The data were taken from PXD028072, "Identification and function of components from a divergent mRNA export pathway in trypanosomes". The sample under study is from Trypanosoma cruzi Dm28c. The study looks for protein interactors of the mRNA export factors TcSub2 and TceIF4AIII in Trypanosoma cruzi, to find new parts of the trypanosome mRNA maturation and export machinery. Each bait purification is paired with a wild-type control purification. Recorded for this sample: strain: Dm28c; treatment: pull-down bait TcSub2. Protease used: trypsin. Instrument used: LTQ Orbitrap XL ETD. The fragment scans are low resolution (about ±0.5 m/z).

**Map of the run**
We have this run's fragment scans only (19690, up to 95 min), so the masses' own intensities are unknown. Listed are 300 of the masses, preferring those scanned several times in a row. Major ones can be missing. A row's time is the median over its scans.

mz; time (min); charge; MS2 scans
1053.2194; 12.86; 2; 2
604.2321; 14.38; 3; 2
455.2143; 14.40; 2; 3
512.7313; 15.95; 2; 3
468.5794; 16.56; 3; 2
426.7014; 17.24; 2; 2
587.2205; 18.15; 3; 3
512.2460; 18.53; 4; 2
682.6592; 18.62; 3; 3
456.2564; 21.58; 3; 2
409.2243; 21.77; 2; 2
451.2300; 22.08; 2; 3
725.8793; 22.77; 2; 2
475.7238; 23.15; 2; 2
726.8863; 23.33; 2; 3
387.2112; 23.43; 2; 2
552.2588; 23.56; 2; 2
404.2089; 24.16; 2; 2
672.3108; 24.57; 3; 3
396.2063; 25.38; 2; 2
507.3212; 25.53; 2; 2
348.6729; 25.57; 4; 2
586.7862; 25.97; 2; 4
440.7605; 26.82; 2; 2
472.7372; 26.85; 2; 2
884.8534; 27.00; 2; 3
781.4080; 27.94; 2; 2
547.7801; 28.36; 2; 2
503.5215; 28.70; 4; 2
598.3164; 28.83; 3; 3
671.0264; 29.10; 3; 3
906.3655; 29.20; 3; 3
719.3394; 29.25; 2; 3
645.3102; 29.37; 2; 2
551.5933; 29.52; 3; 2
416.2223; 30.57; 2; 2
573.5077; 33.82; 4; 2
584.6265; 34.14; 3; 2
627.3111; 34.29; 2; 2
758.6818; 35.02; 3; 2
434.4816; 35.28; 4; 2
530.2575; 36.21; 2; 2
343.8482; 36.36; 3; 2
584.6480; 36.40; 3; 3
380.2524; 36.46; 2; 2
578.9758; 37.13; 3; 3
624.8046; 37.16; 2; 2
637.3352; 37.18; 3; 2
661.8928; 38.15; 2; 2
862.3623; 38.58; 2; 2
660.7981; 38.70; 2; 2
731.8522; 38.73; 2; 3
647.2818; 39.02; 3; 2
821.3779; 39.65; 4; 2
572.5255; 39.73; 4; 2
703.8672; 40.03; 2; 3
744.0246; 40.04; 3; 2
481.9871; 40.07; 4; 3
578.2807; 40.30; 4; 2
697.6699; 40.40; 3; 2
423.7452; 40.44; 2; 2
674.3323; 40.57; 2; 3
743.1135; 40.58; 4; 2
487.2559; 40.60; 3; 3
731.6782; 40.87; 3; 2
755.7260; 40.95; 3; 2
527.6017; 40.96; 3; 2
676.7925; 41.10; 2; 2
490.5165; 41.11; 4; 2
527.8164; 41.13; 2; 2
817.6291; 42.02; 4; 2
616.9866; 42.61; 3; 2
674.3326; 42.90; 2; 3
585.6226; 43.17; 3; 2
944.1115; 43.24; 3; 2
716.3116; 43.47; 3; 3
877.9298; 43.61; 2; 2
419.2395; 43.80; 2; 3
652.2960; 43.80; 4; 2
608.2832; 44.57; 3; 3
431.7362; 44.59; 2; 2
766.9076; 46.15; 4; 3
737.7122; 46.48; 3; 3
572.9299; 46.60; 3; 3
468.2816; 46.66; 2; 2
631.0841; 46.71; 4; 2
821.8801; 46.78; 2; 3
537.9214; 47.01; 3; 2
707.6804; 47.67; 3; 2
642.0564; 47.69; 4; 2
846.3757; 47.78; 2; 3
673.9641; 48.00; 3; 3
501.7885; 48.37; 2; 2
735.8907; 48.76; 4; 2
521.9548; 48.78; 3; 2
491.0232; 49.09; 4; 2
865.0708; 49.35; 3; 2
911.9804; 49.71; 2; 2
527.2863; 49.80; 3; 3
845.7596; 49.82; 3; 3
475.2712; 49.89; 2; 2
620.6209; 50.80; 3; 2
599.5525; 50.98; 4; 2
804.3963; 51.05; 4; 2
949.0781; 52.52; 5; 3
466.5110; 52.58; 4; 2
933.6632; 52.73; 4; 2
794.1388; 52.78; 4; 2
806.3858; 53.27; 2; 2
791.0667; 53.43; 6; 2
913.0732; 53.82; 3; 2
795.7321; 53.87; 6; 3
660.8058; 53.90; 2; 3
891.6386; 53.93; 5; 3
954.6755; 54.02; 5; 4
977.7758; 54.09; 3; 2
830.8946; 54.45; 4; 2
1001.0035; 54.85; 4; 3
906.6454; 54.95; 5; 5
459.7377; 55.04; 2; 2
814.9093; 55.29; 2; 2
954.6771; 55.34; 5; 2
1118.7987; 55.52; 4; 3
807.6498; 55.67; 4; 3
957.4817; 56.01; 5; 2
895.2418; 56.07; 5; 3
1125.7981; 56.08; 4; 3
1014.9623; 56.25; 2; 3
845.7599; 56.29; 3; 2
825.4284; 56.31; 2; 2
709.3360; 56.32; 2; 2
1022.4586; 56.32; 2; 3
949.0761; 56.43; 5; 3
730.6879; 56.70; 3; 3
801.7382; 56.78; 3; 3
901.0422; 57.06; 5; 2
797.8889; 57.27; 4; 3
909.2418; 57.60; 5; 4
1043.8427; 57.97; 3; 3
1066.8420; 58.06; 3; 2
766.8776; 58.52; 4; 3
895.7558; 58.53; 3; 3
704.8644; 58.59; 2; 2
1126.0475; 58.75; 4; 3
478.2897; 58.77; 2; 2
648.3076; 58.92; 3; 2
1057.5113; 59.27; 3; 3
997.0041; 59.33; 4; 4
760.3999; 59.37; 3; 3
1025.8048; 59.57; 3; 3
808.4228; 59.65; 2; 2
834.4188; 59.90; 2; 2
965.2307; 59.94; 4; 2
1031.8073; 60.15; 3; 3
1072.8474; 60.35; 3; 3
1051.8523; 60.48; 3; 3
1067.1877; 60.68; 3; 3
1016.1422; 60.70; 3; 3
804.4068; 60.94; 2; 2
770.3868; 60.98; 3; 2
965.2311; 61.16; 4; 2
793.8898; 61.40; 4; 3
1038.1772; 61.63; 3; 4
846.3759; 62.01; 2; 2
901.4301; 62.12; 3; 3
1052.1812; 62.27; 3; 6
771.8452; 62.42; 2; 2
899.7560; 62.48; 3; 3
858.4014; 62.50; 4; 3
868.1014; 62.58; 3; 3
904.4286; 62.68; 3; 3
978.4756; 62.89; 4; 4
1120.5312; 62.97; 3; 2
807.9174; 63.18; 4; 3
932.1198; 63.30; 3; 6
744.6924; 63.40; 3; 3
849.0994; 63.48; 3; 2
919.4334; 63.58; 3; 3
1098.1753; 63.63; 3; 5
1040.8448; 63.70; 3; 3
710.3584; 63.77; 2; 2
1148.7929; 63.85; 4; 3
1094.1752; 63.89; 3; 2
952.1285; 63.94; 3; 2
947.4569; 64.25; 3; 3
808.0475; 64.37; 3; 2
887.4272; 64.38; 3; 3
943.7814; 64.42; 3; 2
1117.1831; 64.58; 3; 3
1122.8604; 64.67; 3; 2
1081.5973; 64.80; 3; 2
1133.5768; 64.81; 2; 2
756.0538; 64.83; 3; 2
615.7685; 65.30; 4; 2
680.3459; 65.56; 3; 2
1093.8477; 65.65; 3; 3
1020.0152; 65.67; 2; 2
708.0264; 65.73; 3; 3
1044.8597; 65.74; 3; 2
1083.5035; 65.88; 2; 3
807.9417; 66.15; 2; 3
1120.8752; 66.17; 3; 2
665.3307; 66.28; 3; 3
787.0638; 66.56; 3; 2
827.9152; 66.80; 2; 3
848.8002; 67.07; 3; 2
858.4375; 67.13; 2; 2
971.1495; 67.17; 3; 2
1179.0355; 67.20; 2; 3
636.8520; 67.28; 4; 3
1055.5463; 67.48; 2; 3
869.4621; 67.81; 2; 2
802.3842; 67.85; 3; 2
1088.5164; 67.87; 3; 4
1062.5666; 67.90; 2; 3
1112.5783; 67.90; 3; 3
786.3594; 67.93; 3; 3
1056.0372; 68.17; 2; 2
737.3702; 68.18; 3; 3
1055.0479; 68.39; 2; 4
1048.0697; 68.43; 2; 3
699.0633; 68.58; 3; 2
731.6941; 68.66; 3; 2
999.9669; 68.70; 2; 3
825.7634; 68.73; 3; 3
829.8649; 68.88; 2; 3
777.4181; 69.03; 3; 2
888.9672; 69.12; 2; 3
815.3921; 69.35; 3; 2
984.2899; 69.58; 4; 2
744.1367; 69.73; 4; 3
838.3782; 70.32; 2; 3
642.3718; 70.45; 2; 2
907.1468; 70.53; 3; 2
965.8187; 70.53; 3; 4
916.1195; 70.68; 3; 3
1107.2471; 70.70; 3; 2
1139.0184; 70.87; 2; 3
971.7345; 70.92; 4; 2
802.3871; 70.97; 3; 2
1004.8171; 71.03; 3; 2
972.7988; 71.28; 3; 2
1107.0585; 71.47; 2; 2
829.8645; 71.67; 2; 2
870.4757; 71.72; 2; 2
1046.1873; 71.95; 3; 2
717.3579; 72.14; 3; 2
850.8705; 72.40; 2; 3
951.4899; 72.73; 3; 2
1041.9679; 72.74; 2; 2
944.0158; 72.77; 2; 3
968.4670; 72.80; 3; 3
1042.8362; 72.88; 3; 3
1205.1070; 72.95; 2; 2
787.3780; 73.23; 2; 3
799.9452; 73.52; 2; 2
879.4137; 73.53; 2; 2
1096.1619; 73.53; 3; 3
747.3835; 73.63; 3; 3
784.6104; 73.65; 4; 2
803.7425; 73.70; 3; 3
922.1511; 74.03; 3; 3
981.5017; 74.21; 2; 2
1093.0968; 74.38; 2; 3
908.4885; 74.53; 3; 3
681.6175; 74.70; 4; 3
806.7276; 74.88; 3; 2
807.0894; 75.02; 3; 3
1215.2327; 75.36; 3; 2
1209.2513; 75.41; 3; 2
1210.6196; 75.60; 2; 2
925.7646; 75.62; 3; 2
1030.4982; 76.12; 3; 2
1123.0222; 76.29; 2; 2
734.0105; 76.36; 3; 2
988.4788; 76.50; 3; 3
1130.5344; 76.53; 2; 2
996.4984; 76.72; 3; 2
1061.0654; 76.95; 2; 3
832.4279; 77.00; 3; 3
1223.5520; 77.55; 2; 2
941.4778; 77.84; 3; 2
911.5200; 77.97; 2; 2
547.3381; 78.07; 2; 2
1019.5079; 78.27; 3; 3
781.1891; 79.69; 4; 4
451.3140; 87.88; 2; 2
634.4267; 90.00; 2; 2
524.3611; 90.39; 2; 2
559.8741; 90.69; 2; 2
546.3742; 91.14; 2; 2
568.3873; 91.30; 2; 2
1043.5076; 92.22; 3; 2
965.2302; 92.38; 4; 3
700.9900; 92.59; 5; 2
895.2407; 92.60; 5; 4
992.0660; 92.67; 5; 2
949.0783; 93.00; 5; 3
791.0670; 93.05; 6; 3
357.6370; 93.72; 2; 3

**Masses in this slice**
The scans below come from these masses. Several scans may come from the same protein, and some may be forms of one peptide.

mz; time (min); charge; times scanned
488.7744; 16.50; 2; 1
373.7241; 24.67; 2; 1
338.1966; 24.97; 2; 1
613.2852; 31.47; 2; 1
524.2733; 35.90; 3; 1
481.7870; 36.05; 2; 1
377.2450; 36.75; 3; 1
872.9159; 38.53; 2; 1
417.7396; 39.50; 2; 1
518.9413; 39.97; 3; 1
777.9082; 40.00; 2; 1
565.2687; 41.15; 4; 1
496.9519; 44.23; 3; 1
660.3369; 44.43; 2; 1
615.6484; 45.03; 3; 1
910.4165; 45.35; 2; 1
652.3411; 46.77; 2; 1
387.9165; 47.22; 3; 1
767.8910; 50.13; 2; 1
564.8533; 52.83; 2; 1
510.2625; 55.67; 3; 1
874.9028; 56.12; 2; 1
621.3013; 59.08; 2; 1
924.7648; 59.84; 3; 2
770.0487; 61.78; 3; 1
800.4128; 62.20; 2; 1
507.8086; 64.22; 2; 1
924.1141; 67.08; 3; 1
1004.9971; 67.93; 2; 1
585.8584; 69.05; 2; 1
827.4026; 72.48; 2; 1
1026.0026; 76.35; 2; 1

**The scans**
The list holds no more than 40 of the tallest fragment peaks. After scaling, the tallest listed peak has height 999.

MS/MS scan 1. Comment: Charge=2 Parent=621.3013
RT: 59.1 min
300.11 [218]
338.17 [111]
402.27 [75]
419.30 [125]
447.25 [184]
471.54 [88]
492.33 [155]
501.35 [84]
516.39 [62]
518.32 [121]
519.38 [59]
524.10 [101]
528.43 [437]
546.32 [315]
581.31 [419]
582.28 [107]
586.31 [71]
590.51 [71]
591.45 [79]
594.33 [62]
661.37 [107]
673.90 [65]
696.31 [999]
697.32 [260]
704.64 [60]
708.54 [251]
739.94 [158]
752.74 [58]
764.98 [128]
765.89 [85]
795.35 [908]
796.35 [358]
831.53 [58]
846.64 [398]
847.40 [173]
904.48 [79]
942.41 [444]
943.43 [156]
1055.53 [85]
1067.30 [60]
Plausible peptides:
- GELFVDGWYR (prob. 0.99)
Source protein: Delta(24(24(1)))-sterol reductase (C4B63_84g25, A0A2V2UU05)
Annotation:
mz,ion
300.11,b3+
338.17,y2+
419.30,a4+
447.25,b4+
518.32,a5+
528.43,y8++
546.32,b5+
581.31,y4+
582.28,y4+ isotope
661.37,b6+
696.31,y5+
697.32,y5+ isotope
795.35,y6+
796.35,y6+ isotope
904.48,b8+
942.41,y7+
943.43,y7+ isotope
1055.53,y8+

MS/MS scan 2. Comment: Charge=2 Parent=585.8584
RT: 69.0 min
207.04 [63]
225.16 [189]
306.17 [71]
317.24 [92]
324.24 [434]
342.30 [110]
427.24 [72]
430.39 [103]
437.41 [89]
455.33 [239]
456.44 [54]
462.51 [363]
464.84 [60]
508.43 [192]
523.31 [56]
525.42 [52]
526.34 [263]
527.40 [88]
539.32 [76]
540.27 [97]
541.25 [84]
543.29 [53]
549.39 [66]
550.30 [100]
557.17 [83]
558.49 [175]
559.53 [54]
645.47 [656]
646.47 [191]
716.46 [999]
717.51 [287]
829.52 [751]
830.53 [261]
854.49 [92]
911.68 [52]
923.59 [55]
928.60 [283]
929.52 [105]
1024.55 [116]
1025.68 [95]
Plausible peptides:
- (+42.01)-LSVLASQLGIK (prob. 0.75)
Source protein: Uncharacterized protein (C4B63_251g12, A0A2V2UPB6), if the peptide is right
Annotation:
mz,ion
225.16,b2-H2O+
317.24,y3+
324.24,b3-H2O+
342.30,b3+
427.24,a4+
430.39,y4+
437.41,b4-H2O+
455.33,b4+
456.44,b4+ isotope
464.84,y9++
508.43,y10++ or b5-H2O+
526.34,b5+
527.40,b5+ isotope
558.49,y5+
559.53,y5+ isotope
645.47,y6+
646.47,y6+ isotope
716.46,y7+
717.51,y7+ isotope
829.52,y8+
830.53,y8+ isotope
854.49,b8+
928.60,y9+
929.52,y9+ isotope
1024.55,b10+
1025.68,b10+ isotope

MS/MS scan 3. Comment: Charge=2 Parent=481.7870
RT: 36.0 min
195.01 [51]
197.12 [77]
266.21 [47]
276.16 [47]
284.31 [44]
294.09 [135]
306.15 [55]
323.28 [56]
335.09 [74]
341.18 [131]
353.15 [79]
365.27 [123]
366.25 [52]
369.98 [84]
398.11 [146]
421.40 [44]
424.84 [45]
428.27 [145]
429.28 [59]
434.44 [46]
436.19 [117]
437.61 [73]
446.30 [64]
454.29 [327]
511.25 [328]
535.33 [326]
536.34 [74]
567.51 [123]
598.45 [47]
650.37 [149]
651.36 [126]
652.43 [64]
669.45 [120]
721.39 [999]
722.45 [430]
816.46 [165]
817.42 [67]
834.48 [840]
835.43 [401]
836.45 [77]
Plausible peptides:
- KLADAVAFK (prob. 0.99)
Source protein: Ribosomal protein S19 (TCDM_13966, V5DM12)
Annotation:
mz,ion
276.16,y2-H2O+
294.09,y2+
365.27,y3+
428.27,b4+
446.30,y4-H2O+
535.33,y5+
536.34,y5+ isotope
598.45,b6+
650.37,y6+
669.45,b7+
721.39,y7+
722.45,y7+ isotope
816.46,b8+
834.48,y8+
835.43,y8+ isotope

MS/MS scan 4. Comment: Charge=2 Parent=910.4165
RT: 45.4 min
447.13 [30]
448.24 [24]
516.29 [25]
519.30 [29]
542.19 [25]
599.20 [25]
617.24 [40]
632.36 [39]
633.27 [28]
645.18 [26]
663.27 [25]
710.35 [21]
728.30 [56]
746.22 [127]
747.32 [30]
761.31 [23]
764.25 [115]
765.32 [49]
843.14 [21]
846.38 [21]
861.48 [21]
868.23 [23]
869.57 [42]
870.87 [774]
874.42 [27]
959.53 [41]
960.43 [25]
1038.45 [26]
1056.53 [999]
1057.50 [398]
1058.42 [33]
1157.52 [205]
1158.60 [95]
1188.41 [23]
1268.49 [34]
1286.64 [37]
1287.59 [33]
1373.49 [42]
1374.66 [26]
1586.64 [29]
Plausible peptides:
- MADESETPPTELADVSK (prob. 0.99)
Source protein: Uncharacterized protein (C4B63_251g12, A0A2V2UPB6)
Annotation:
mz,ion
447.13,b4+
448.24,y4+
516.29,b5-H2O+
519.30,y5+
632.36,y6+
645.18,b6-H2O+
663.27,b6+
746.22,b7-H2O+
747.32,b7-H2O+ isotope
761.31,y7+
764.25,b7+
765.32,b7+ isotope
959.53,y9+
960.43,y9+ isotope
1038.45,y10-H2O+
1056.53,y10+
1057.50,y10+ isotope
1157.52,y11+
1158.60,y11+ isotope
1188.41,b11+
1286.64,y12+
1287.59,y12+ isotope
1586.64,b15+

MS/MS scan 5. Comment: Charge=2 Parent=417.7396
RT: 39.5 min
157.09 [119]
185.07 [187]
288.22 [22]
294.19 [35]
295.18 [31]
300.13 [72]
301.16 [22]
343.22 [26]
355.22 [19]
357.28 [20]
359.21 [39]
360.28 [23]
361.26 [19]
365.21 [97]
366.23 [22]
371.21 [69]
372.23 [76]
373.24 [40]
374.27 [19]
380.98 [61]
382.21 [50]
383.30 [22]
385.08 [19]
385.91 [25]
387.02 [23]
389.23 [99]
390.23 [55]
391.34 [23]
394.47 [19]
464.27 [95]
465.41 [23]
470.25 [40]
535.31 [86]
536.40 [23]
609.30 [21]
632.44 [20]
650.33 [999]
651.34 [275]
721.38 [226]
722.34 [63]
Relative to scan 3, this peptide measures about 128.09 Da lighter. Shared peaks include that scan's y2+, y3+, y5+, y6+ and y7+. Shifted by that mass: that scan's b4+ to 300.13 (b3+ here), b6+ to 470.25 (b5+ here).
Plausible peptides:
- LADAVAFK (prob. 0.99)
Source protein: Ribosomal protein S19 (TCDM_13966, V5DM12)
Annotation:
mz,ion
157.09,a2+
185.07,b2+
294.19,y2+
300.13,b3+
343.22,a4+
365.21,y3+
366.23,y3+ isotope
371.21,b4+
464.27,y4+
465.41,y4+ isotope
470.25,b5+
535.31,y5+
536.40,y5+ isotope
650.33,y6+
651.34,y6+ isotope
721.38,y7+
722.34,y7+ isotope

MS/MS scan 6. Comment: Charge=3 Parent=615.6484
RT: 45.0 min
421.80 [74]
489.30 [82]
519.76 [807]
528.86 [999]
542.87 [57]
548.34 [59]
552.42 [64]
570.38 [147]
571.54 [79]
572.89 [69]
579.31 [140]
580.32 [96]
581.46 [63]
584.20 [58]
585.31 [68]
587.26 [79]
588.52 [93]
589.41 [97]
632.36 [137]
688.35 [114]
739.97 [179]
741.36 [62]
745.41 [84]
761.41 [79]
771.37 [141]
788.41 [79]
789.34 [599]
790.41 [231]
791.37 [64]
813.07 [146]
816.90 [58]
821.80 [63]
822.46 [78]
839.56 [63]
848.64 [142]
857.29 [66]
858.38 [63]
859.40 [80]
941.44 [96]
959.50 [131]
Plausible peptides:
- MADKLETPPTELADVSK (prob. 0.99)
Source protein: a variant or close relative of Uncharacterized protein (C4B63_251g12, A0A2V2UPB6)
Annotation:
mz,ion
519.76,y10-H2O++
528.86,y10++
542.87,b10++
570.38,y11-H2O++
579.31,y11++
632.36,y6+
688.35,b6+
761.41,y7+
771.37,b7-H2O+
789.34,b7+
790.41,b7+ isotope
813.07,y15-H2O++
848.64,y16-H2O++
959.50,y9+

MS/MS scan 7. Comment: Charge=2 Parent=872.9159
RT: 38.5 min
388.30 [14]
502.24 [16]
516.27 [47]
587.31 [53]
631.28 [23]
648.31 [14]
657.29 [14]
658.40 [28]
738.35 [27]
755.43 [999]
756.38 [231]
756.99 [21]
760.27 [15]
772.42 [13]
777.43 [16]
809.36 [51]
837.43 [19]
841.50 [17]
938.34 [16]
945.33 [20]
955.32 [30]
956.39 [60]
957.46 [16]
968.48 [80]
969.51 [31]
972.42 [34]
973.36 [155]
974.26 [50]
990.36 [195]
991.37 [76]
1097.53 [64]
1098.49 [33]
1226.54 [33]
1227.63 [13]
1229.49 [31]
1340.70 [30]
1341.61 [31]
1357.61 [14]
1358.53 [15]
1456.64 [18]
Plausible peptides:
- FADANEENVPAAQVNR (prob. 0.99)
Source protein: Uncharacterized protein (C4B63_251g12, A0A2V2UPB6)
Annotation:
mz,ion
388.30,y3+
516.27,y4+
587.31,y5+
631.28,b6-NH3+
658.40,y6+
738.35,y7-NH3+
755.43,y7+
756.38,y7+ isotope
760.27,b7-NH3+
968.48,y9+
969.51,y9+ isotope
972.42,b9-H2O+
973.36,b9-NH3+
974.26,b9-NH3+ isotope
990.36,b9+
991.37,b9+ isotope
1097.53,y10+
1098.49,y10+ isotope
1226.54,y11+
1227.63,y11+ isotope
1229.49,b12+
1340.70,y12+
1341.61,y12+ isotope
1357.61,b13+
1456.64,b14+

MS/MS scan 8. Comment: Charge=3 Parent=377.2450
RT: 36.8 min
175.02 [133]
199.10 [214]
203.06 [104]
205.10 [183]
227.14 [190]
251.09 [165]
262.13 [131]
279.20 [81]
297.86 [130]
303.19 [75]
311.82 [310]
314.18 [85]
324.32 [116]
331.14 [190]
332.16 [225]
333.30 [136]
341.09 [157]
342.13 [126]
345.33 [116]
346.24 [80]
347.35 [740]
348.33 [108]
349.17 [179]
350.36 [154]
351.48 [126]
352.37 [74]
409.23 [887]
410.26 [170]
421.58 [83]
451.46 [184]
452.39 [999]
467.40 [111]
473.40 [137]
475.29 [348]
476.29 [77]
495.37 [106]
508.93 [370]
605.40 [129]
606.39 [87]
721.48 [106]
Plausible peptides:
- LLGKLPVPHR (prob. 0.50)
- LIGKLPVPHR (prob. 0.50)
I/L variants: identical fragment masses.
Source protein: Uncharacterized protein (C4B63_251g12, A0A2V2UPB6)
Annotation for the leading candidate:
mz,ion
175.02,y1+
199.10,a2+
205.10,y3++
227.14,b2+
311.82,b6++
409.23,y3+
410.26,y3+ isotope
452.39,y8++
508.93,y9++
605.40,y5+
721.48,b7+

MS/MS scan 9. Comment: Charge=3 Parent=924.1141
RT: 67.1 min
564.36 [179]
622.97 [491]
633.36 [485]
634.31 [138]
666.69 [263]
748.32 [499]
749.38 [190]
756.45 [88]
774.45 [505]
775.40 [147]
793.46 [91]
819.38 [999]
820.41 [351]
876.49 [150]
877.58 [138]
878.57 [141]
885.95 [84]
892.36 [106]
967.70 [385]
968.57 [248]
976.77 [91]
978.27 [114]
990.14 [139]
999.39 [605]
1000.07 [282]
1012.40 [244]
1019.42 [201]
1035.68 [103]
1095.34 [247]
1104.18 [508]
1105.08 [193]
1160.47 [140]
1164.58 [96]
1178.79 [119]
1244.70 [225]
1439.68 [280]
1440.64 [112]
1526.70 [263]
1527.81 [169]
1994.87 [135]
Plausible peptides:
- ALTDYPLPYEYLSPGATVADPTC(+57.02)QK (prob. 0.90)
Source protein: Uncharacterized protein (C4B63_251g12, A0A2V2UPB6)
Annotation:
mz,ion
564.36,b5+
622.97,y12++
633.36,y5+
634.31,y5+ isotope
666.69,y13++
748.32,y6+
749.38,y6+ isotope
756.45,b7-H2O+
774.45,b7+
775.40,b7+ isotope
819.38,y7+
820.41,y7+ isotope
876.49,b16++
967.70,b18-H2O++
976.77,b18++
990.14,y18-H2O++
999.39,y18++
1012.40,b19++
1019.42,y9+
1104.18,y20++
1244.70,y12+
1439.68,b12+
1440.64,b12+ isotope
1526.70,b13+
1527.81,b13+ isotope

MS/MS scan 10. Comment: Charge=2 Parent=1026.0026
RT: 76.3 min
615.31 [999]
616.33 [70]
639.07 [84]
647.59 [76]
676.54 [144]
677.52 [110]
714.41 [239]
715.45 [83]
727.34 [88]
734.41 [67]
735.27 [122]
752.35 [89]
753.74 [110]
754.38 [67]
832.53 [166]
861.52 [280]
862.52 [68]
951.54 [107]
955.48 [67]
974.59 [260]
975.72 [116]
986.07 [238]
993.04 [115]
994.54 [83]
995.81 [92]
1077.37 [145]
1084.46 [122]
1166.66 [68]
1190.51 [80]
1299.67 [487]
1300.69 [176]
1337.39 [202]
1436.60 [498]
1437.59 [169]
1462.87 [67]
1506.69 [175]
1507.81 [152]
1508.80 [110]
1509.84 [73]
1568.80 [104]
Plausible peptides:
- (+42.01)-SNSEEYPDILFVPTLER (prob. 0.35)
Source protein: Uncharacterized protein (C4B63_251g12, A0A2V2UPB6), if the peptide is right
Annotation:
mz,ion
615.31,y5+
616.33,y5+ isotope
714.41,y6+
715.45,y6+ isotope
734.41,b6-H2O+
735.27,b6-NH3+
752.35,b6+
861.52,y7+
862.52,y7+ isotope
974.59,y8+
975.72,y8+ isotope
1077.37,b9+
1190.51,b10+
1299.67,y11+
1300.69,y11+ isotope
1436.60,b12+
1437.59,b12+ isotope
1462.87,y12+

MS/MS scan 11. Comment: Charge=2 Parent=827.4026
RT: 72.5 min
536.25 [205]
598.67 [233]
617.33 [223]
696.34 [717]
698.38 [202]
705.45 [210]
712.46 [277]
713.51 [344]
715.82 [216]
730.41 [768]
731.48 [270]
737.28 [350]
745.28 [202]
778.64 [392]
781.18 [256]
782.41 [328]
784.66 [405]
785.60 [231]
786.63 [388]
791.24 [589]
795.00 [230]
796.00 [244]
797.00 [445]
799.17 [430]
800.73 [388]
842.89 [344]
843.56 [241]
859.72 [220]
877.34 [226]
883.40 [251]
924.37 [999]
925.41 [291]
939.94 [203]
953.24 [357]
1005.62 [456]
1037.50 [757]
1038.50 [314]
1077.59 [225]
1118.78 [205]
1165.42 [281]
Plausible peptides:
- DLLFQLLDC(+57.02)C(+57.02)QTK (prob. 0.98)
Source protein: DNA polymerase (TCDM_06061, V5BH96)
Annotation:
mz,ion
536.25,y4+
617.33,b5+
696.34,y5+
712.46,b6-H2O+
713.51,y11++
730.41,b6+
731.48,b6+ isotope
843.56,b7+
924.37,y7+
925.41,y7+ isotope
1037.50,y8+
1038.50,y8+ isotope
1165.42,y9+

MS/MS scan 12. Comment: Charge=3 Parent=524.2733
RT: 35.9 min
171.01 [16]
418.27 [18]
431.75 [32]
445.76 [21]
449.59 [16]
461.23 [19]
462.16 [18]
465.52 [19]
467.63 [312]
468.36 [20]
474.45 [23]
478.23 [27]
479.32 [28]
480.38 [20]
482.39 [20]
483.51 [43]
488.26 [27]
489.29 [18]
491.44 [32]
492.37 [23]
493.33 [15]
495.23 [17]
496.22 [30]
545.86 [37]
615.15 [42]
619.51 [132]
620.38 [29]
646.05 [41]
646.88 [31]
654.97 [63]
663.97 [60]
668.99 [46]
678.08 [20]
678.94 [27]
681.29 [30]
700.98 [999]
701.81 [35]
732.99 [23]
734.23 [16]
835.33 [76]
Plausible peptides:
- AVYM(+15.99)RPGVGYGGLSK (prob. 0.99)
Source protein: Ribosomal protein S19 (TCDM_13966, V5DM12)
Annotation:
mz,ion
445.76,b8++
467.63,y10++ or y13+++
474.45,b9++
545.86,y11++
619.51,y12++
681.29,y7+
700.98,y13++

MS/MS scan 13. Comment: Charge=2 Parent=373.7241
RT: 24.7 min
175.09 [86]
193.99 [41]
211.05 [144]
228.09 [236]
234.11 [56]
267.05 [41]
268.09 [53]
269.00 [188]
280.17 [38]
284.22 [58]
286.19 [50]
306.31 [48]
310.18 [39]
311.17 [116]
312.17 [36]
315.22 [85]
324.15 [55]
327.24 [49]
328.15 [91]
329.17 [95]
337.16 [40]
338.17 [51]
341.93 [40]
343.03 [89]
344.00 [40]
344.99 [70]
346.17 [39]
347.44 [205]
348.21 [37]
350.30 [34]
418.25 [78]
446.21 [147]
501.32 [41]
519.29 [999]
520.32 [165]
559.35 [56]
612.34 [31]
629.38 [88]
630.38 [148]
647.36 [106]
Plausible peptides:
- VQTALSK (prob. 0.99)
Source protein: Uncharacterized protein (C4B63_251g12, A0A2V2UPB6)
Annotation:
mz,ion
211.05,b2-NH3+
228.09,b2+
234.11,y2+
311.17,b3-H2O+
315.22,y6-H2O++
324.15,y6++
329.17,b3+
418.25,y4+
501.32,y5-H2O+
519.29,y5+
520.32,y5+ isotope
629.38,y6-H2O+
630.38,y6-NH3+
647.36,y6+

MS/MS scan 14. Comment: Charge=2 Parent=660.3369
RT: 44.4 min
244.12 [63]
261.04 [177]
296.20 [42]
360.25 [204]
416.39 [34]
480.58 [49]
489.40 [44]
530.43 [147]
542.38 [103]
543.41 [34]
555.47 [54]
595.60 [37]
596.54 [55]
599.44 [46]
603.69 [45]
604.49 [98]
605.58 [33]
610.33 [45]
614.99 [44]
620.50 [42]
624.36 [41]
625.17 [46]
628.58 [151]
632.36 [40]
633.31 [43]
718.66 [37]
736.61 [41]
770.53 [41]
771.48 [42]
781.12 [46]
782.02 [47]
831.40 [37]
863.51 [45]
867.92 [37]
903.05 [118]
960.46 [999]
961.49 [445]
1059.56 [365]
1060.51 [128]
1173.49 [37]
Plausible peptides:
- LM(+15.99)VPNC(+57.02)TEIVK (prob. 0.99)
Source protein: Ribosomal protein S19 (TCDM_13966, V5DM12)
Annotation:
mz,ion
244.12,b2-NH3+
261.04,b2+
360.25,b3+
530.43,y9++
863.51,y7+
960.46,y8+
1059.56,y9+
1060.51,y9+ isotope
1173.49,b10+

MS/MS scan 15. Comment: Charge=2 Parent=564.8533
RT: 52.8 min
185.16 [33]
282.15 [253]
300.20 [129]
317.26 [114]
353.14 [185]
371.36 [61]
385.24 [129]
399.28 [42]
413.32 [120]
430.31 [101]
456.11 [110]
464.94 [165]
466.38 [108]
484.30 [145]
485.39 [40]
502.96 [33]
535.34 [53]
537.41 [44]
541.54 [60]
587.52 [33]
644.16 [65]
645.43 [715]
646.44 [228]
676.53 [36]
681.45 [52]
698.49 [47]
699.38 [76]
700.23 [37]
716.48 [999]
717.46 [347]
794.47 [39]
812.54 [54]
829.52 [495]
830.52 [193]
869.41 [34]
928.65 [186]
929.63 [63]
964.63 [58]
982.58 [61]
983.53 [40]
Plausible peptides:
- LSVLASQLGIK (prob. 0.99)
Source protein: Uncharacterized protein (C4B63_251g12, A0A2V2UPB6)
Annotation:
mz,ion
282.15,b3-H2O+
300.20,b3+
317.26,y3+
385.24,a4+
413.32,b4+
430.31,y4+
464.94,y9++
466.38,b5-H2O+
484.30,b5+
485.39,b5+ isotope
645.43,y6+
646.44,y6+ isotope
681.45,b7-H2O+
698.49,y7-H2O+
716.48,y7+
717.46,y7+ isotope
794.47,b8-H2O+
829.52,y8+
830.52,y8+ isotope
869.41,b9+
928.65,y9+
929.63,y9+ isotope
964.63,b10-H2O+
982.58,b10+
983.53,b10+ isotope

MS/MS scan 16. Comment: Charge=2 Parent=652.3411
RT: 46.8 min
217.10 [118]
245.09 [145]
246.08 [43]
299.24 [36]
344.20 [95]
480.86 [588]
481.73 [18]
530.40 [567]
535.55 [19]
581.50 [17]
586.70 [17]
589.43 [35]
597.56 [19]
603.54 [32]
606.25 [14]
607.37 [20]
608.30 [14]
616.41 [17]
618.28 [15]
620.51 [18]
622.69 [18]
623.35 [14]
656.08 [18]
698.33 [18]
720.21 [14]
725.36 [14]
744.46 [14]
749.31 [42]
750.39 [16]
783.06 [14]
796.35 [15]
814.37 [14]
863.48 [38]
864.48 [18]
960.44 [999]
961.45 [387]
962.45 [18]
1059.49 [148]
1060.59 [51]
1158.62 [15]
Against scan 14, the neutral mass is about 15.99 Da lighter. Recurring here: that scan's y7+, y8+, y9+ and y9++. Moved by the same mass: that scan's b2+ to 245.09, b3+ to 344.20.
Plausible peptides:
- LMVPNC(+57.02)TEIVK (prob. 0.99)
Source protein: Ribosomal protein S19 (TCDM_13966, V5DM12)
Annotation:
mz,ion
217.10,a2+
245.09,b2+
344.20,b3+
480.86,y8++
530.40,y9++
589.43,y5+
749.31,y6+
750.39,y6+ isotope
863.48,y7+
864.48,y7+ isotope
960.44,y8+
961.45,y8+ isotope
1059.49,y9+
1060.59,y9+ isotope

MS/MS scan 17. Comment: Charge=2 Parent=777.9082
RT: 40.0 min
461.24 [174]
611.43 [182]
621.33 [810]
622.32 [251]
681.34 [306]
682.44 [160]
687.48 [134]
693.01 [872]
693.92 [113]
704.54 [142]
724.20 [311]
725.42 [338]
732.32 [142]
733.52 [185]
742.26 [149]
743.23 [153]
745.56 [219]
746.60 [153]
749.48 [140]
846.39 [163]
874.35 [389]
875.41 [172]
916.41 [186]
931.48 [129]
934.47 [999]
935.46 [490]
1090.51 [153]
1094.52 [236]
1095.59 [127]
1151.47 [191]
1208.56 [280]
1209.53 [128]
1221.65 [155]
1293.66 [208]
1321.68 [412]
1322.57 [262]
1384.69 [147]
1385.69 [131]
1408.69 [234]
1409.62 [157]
Against scan 12, this peptide measures about 16.00 Da lighter. The peaks in common include that scan's y7+. Moved by the same mass, divided by the ion's charge: that scan's y12++ to 611.43, y13++ to 693.01.
Plausible peptides:
- AVYMRPGVGYGGLSK (prob. 0.99)
Source protein: Ribosomal protein S19 (TCDM_13966, V5DM12)
Annotation:
mz,ion
461.24,y5+
611.43,y12++
621.33,b5+
622.32,b5+ isotope
681.34,y7+
682.44,y7+ isotope
693.01,y13++
733.52,y14-H2O++
874.35,b8+
875.41,b8+ isotope
916.41,y10-H2O+
931.48,b9+
934.47,y10+
935.46,y10+ isotope
1090.51,y11+
1094.52,b10+
1095.59,b10+ isotope
1151.47,b11+
1208.56,b12+
1209.53,b12+ isotope
1221.65,y12+
1293.66,a13+
1321.68,b13+
1322.57,b13+ isotope
1384.69,y13+
1385.69,y13+ isotope
1408.69,b14+
1409.62,b14+ isotope

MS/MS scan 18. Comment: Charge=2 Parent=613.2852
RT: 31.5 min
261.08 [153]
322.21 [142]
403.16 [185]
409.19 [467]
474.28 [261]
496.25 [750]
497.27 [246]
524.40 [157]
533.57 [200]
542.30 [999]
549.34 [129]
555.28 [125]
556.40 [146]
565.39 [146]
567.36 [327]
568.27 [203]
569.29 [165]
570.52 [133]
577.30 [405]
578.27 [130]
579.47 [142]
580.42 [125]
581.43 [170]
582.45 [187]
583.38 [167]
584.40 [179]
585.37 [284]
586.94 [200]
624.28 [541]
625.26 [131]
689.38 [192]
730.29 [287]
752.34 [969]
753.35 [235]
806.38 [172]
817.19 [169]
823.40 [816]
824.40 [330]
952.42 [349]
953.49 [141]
Plausible peptides:
- AAMEAQQSSFR (prob. 0.99)
Source protein: RanBP2-type domain-containing protein (TCDM_07380, V5BA88)
Annotation:
mz,ion
322.21,y2+
403.16,b4+
409.19,y3+
474.28,b5+
496.25,y4+
497.27,y4+ isotope
542.30,y9++
624.28,y5+
625.26,y5+ isotope
730.29,b7+
752.34,y6+
753.35,y6+ isotope
806.38,y7-NH3+
817.19,b8+
823.40,y7+
824.40,y7+ isotope
952.42,y8+
953.49,y8+ isotope

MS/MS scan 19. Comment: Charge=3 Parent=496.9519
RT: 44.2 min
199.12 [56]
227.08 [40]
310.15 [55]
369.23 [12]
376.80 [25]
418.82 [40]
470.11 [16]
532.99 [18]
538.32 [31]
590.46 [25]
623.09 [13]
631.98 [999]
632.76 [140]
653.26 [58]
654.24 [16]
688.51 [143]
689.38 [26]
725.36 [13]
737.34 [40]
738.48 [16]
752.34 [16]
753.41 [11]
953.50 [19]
Plausible peptides:
- IIARPSVVDIDYK (prob. 0.99)
Source protein: Uncharacterized protein (C4B63_251g12, A0A2V2UPB6)
Annotation:
mz,ion
199.12,a2+
227.08,b2+
310.15,y2+
376.80,y6++
418.82,b8++
538.32,y4+
590.46,b11++
631.98,y11++
653.26,y5+
654.24,y5+ isotope
688.51,y12++
737.34,b7+
738.48,b7+ isotope
752.34,y6+

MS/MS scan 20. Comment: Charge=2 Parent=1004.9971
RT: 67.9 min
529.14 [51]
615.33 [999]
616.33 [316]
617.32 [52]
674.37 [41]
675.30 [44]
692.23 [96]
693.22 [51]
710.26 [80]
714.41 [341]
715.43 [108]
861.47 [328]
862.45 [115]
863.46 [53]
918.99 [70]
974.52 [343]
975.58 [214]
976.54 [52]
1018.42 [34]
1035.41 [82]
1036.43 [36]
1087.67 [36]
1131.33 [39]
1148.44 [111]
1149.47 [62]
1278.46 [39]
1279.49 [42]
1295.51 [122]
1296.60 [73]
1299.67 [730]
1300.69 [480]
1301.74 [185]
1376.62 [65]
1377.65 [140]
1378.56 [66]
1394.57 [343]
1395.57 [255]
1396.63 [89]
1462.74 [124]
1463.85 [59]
Plausible peptides:
- SNSEEYPDILFVPTLER (prob. 0.90)
Source protein: Uncharacterized protein (C4B63_251g12, A0A2V2UPB6)
Annotation:
mz,ion
529.14,b5-H2O+
615.33,y5+
616.33,y5+ isotope
692.23,b6-H2O+
710.26,b6+
714.41,y6+
715.43,y6+ isotope
861.47,y7+
862.45,y7+ isotope
974.52,y8+
975.58,y8+ isotope
1018.42,b9-NH3+
1035.41,b9+
1036.43,b9+ isotope
1087.67,y9+
1131.33,b10-NH3+
1148.44,b10+
1149.47,b10+ isotope
1278.46,b11-NH3+
1295.51,b11+
1296.60,b11+ isotope
1299.67,y11+
1300.69,y11+ isotope
1376.62,b12-H2O+
1377.65,b12-NH3+
1378.56,b12-NH3+ isotope
1394.57,b12+
1395.57,b12+ isotope
1462.74,y12+
1463.85,y12+ isotope

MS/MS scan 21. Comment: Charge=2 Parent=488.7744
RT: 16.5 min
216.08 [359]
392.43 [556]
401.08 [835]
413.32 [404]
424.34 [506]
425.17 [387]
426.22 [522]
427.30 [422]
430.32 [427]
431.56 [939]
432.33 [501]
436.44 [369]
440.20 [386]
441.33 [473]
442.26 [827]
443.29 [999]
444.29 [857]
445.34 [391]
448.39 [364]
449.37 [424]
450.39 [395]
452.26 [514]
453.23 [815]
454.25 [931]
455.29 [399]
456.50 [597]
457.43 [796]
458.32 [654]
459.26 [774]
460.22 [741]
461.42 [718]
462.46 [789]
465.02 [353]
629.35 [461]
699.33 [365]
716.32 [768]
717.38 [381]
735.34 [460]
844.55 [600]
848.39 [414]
Plausible peptides:
- KLNTATSKN (prob. 0.99)
Source protein: Ribosomal protein S19 (TCDM_13966, V5DM12)
Annotation:
mz,ion
449.37,y4+
629.35,b6+
716.32,b7+
717.38,b7+ isotope
735.34,y7+
844.55,b8+
848.39,y8+

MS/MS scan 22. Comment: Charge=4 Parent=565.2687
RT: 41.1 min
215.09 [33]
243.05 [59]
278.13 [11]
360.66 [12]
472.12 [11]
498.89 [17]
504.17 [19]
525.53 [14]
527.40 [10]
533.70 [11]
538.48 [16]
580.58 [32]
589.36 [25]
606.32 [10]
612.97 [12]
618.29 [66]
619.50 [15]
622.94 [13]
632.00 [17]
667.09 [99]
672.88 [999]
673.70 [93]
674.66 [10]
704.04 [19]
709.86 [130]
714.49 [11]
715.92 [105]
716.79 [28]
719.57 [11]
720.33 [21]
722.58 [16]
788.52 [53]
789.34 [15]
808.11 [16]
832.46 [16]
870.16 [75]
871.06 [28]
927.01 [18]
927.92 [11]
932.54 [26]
Plausible peptides:
- TLDSTHDTNWNKGDRDAVGR (prob. 0.30)
Source protein: Serine/threonine protein kinase (TCDM_06460, V5AWK7), if the peptide is right
Annotation:
mz,ion
672.88,y6+
673.70,y6+ isotope
788.52,y7+
789.34,y7+ isotope

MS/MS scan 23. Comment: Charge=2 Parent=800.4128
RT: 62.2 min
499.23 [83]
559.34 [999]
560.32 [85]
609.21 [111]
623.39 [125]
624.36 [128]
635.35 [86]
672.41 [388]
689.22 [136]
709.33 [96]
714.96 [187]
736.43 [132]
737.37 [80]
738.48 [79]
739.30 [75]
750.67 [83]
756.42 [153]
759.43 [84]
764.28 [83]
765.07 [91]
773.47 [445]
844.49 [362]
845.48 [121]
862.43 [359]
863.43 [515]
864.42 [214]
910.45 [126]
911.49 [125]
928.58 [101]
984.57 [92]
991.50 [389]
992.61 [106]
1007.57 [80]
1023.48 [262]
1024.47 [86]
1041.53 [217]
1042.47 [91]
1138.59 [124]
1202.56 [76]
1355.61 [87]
Plausible peptides:
- FVSQFFATLPTDAR (prob. 0.90)
Source protein: CCAAT-binding factor domain-containing protein (TCDM_04510, V5DHD7)
Annotation:
mz,ion
559.34,y5+
560.32,y5+ isotope
609.21,b5+
672.41,y6+
756.42,b6+
773.47,y7+
844.49,y8+
845.48,y8+ isotope
910.45,b8-H2O+
928.58,b8+
991.50,y9+
992.61,y9+ isotope
1023.48,b9-H2O+
1024.47,b9-H2O+ isotope
1041.53,b9+
1042.47,b9+ isotope
1138.59,y10+ or b10+

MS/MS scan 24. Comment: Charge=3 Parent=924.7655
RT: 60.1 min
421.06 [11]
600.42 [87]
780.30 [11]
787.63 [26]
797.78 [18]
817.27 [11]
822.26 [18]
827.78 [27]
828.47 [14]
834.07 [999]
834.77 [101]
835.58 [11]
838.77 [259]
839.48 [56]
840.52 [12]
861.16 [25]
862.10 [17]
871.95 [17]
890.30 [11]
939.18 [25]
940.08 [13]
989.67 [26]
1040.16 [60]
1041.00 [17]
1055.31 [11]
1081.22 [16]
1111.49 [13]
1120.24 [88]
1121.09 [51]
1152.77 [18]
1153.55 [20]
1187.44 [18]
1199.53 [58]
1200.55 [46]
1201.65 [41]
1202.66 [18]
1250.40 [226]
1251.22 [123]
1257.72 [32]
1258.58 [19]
Plausible peptides: no peptide assigned

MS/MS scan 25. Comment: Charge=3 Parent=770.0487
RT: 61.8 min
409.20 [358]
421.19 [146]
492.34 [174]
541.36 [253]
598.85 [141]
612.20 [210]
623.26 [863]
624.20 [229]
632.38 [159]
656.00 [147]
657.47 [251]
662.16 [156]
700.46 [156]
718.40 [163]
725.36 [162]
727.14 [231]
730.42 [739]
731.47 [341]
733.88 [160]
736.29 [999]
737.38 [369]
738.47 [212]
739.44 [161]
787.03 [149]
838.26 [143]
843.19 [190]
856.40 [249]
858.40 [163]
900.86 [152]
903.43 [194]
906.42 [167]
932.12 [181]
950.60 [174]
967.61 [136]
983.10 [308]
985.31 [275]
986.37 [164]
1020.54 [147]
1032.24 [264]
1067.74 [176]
Plausible peptides:
- LTAGLEDGVESSENGLLDVYAR (prob. 0.90)
Source protein: Uncharacterized protein (C4B63_251g12, A0A2V2UPB6)
Annotation:
mz,ion
409.20,y3+
623.26,y5+
624.20,y5+ isotope
662.16,y12++
727.14,y13++
730.42,b15++
736.29,y6+
737.38,y6+ isotope
787.03,b16++
856.40,b9+
900.86,b18++
906.42,y8+
950.60,b19++
983.10,y18++
985.31,b10+
986.37,b10+ isotope
1020.54,y9+
1032.24,b20++
1067.74,b21++

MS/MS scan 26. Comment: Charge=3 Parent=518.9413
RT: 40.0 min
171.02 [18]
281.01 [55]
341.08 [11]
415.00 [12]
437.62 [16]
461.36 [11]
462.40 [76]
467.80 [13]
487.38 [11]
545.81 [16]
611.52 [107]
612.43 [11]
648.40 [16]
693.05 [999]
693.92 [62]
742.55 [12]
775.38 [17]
Plausible peptides:
- AVYMRPGVGYGGLSK (prob. 0.99)
Source protein: Ribosomal protein S19 (TCDM_13966, V5DM12)
Annotation:
mz,ion
462.40,y13+++
611.52,y12++
693.05,y13++
775.38,b7+

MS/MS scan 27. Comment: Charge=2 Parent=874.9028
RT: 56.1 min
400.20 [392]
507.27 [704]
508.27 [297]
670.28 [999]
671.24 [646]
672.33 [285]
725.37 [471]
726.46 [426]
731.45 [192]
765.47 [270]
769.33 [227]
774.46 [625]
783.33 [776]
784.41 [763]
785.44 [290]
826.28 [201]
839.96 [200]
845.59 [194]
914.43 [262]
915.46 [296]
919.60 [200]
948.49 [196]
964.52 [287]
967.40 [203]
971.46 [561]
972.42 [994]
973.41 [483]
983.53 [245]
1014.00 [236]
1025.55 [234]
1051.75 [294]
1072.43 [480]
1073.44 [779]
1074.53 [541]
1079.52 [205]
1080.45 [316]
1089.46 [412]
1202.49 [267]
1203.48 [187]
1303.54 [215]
Plausible peptides:
- IAFDTETGMLYC(+57.02)TAR (prob. 0.90)
Source protein: Uncharacterized protein (C4B63_251g12, A0A2V2UPB6)
Annotation:
mz,ion
507.27,y4+
508.27,y4+ isotope
670.28,y5+
783.33,y6+
914.43,y7+
948.49,b9-H2O+
971.46,y8+
1072.43,y9+
1079.52,b10+

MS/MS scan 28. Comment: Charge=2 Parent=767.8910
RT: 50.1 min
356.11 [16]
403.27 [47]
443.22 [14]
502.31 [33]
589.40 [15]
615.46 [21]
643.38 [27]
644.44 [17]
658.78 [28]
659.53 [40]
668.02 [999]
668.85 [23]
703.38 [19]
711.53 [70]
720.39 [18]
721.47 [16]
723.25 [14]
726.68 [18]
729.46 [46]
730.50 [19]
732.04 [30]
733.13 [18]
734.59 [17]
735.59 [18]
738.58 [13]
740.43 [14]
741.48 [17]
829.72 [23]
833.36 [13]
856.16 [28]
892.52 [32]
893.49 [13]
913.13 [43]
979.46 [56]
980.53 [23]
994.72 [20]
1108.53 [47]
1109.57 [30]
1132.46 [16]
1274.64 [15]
Plausible peptides:
- ISPEESYNLVVER (prob. 0.99)
Source protein: Delta(24(24(1)))-sterol reductase (C4B63_84g25, A0A2V2UU05)
Annotation:
mz,ion
403.27,y3+
502.31,y4+
615.46,y5+
643.38,b6+
668.02,y11++
729.46,y6+
730.50,y6+ isotope
892.52,y7+
893.49,y7+ isotope
979.46,y8+
980.53,y8+ isotope
1108.53,y9+
1109.57,y9+ isotope

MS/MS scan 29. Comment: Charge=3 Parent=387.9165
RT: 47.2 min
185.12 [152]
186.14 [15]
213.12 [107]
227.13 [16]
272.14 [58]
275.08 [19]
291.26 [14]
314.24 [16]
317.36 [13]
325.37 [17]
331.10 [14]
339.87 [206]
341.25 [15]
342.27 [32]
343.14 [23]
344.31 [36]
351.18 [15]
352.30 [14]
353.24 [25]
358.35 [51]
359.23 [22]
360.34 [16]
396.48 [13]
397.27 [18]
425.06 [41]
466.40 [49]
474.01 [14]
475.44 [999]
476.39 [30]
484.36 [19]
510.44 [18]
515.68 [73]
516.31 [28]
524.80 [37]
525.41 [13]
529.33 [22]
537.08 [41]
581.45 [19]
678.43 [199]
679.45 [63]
Plausible peptides:
- LVTGIPAIHIK (prob. 0.99)
Source protein: Uncharacterized protein (C4B63_251g12, A0A2V2UPB6)
Annotation:
mz,ion
185.12,a2+
213.12,b2+
339.87,y6++
353.24,b4-H2O+
425.06,y8++
475.44,y9++
524.80,y10++
678.43,y6+
679.45,y6+ isotope

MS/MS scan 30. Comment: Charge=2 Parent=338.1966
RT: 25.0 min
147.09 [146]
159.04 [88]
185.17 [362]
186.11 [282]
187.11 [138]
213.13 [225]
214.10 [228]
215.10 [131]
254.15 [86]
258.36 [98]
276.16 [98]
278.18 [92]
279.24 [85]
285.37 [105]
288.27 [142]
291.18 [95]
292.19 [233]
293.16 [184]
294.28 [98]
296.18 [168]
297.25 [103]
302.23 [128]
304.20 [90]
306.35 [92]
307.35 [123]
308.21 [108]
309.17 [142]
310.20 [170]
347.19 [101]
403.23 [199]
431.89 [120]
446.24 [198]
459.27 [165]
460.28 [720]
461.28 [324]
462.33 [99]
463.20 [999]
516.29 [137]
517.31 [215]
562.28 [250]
Plausible peptides: no reliable match

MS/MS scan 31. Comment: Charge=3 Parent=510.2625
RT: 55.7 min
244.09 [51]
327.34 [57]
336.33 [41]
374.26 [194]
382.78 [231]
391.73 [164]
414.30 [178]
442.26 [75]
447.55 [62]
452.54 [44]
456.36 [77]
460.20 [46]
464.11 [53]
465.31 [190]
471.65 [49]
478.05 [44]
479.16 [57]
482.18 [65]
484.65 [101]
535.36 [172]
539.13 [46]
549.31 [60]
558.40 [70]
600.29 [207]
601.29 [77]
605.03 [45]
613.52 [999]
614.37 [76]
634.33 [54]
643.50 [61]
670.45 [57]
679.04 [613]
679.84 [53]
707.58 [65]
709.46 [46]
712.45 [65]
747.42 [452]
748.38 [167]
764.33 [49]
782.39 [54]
Plausible peptides:
- DGMRPPQFWGLPK (prob. 0.99)
Source protein: Uncharacterized protein (C4B63_251g12, A0A2V2UPB6)
Annotation:
mz,ion
244.09,y2+
374.26,y6++
382.78,b7-H2O++
391.73,b7++
414.30,y4+
442.26,b4-H2O+
460.20,b4+
465.31,b8++
535.36,y9++
558.40,b9++
600.29,y5+
601.29,y5+ isotope
613.52,y10++
643.50,b11++
679.04,y11++
707.58,y12++
747.42,y6+
748.38,y6+ isotope
782.39,b7+

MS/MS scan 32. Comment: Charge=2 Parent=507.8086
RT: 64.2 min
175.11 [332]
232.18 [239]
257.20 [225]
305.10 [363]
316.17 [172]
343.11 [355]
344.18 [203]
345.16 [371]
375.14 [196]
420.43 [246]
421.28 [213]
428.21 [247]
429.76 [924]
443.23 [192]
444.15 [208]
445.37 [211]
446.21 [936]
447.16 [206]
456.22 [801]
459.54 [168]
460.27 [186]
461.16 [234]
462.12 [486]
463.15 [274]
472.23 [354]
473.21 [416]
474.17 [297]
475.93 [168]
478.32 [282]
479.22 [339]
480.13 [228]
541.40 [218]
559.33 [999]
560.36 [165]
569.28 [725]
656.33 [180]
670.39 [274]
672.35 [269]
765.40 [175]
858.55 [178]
Plausible peptides:
- GVWLLTLGR (prob. 0.99)
Source protein: Plastid-encoded RNA polymerase subunit alpha (TCDM_02962, V5BUI6)
Annotation:
mz,ion
175.11,y1+
232.18,y2+
343.11,b3+
345.16,y3+
428.21,y4-H2O+ or a4+
429.76,y7++
446.21,y4+
447.16,y4+ isotope
456.22,b4+
479.22,y8++
559.33,y5+
560.36,y5+ isotope
569.28,b5+
670.39,b6+
672.35,y6+
765.40,b7-H2O+
858.55,y7+

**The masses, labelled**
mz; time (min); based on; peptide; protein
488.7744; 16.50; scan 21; KLNTATSKN; Ribosomal protein S19 (V5DM12)
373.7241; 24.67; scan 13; VQTALSK; Uncharacterized protein (A0A2V2UPB6)
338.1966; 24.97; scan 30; unassigned; -
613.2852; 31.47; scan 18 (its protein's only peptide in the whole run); AAMEAQQSSFR; RanBP2-type domain-containing protein (V5BA88) (rests on one peptide)
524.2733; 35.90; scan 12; AVYM(+15.99)RPGVGYGGLSK; Ribosomal protein S19 (V5DM12)
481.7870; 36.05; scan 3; KLADAVAFK; Ribosomal protein S19 (V5DM12)
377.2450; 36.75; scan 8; LLGKLPVPHR (I or L uncertain); Uncharacterized protein (A0A2V2UPB6)
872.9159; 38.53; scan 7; FADANEENVPAAQVNR; Uncharacterized protein (A0A2V2UPB6)
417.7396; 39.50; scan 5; LADAVAFK; Ribosomal protein S19 (V5DM12)
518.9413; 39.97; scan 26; AVYMRPGVGYGGLSK; Ribosomal protein S19 (V5DM12)
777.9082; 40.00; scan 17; AVYMRPGVGYGGLSK; Ribosomal protein S19 (V5DM12)
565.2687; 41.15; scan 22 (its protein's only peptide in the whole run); TLDSTHDTNWNKGDRDAVGR (only a guess); Serine/threonine protein kinase (V5AWK7), if the peptide is right (rests on one peptide)
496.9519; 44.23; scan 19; IIARPSVVDIDYK; Uncharacterized protein (A0A2V2UPB6)
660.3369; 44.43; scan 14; LM(+15.99)VPNC(+57.02)TEIVK; Ribosomal protein S19 (V5DM12)
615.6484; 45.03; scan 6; MADKLETPPTELADVSK; a variant or close relative of Uncharacterized protein (A0A2V2UPB6)
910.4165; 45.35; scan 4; MADESETPPTELADVSK; Uncharacterized protein (A0A2V2UPB6)
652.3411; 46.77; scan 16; LMVPNC(+57.02)TEIVK; Ribosomal protein S19 (V5DM12)
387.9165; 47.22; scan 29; LVTGIPAIHIK; Uncharacterized protein (A0A2V2UPB6)
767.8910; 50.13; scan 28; ISPEESYNLVVER; Delta(24(24(1)))-sterol reductase (A0A2V2UU05)
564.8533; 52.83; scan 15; LSVLASQLGIK; Uncharacterized protein (A0A2V2UPB6)
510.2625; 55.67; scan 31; DGMRPPQFWGLPK; Uncharacterized protein (A0A2V2UPB6)
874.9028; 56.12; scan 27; IAFDTETGMLYC(+57.02)TAR; Uncharacterized protein (A0A2V2UPB6)
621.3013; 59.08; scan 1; GELFVDGWYR; Delta(24(24(1)))-sterol reductase (A0A2V2UU05)
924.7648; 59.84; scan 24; unassigned; -
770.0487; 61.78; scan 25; LTAGLEDGVESSENGLLDVYAR; Uncharacterized protein (A0A2V2UPB6)
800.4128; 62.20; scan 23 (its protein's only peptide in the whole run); FVSQFFATLPTDAR; CCAAT-binding factor domain-containing protein (V5DHD7) (rests on one peptide)
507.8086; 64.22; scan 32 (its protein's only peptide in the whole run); GVWLLTLGR; Plastid-encoded RNA polymerase subunit alpha (V5BUI6) (rests on one peptide)
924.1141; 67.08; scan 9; ALTDYPLPYEYLSPGATVADPTC(+57.02)QK; Uncharacterized protein (A0A2V2UPB6)
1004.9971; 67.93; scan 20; SNSEEYPDILFVPTLER; Uncharacterized protein (A0A2V2UPB6)
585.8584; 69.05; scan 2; (+42.01)-LSVLASQLGIK (uncertain); Uncharacterized protein (A0A2V2UPB6), if the peptide is right
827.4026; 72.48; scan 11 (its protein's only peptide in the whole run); DLLFQLLDC(+57.02)C(+57.02)QTK; DNA polymerase (V5BH96) (rests on one peptide)
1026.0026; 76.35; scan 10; (+42.01)-SNSEEYPDILFVPTLER (only a guess); Uncharacterized protein (A0A2V2UPB6), if the peptide is right

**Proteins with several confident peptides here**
- Scans 1 and 28: 2 peptides of Delta(24(24(1)))-sterol reductase (C4B63_84g25, A0A2V2UU05). These scans cover residues 28-40 and 405-414 of its 488 residues.
- Scans 3, 5, 12, 14, 16, 17, 21 and 26: 5 peptides of Ribosomal protein S19 (TCDM_13966, V5DM12). These scans cover residues 45-55, 80-94, 146-154 and 159-167 of its 167 residues.
- Scans 4, 6, 7, 8, 9, 13, 15, 19, 20, 25, 27, 29 and 31: 13 peptides of Uncharacterized protein (C4B63_251g12, A0A2V2UPB6) or of its close relatives. Scans 2 and 10 may belong here too.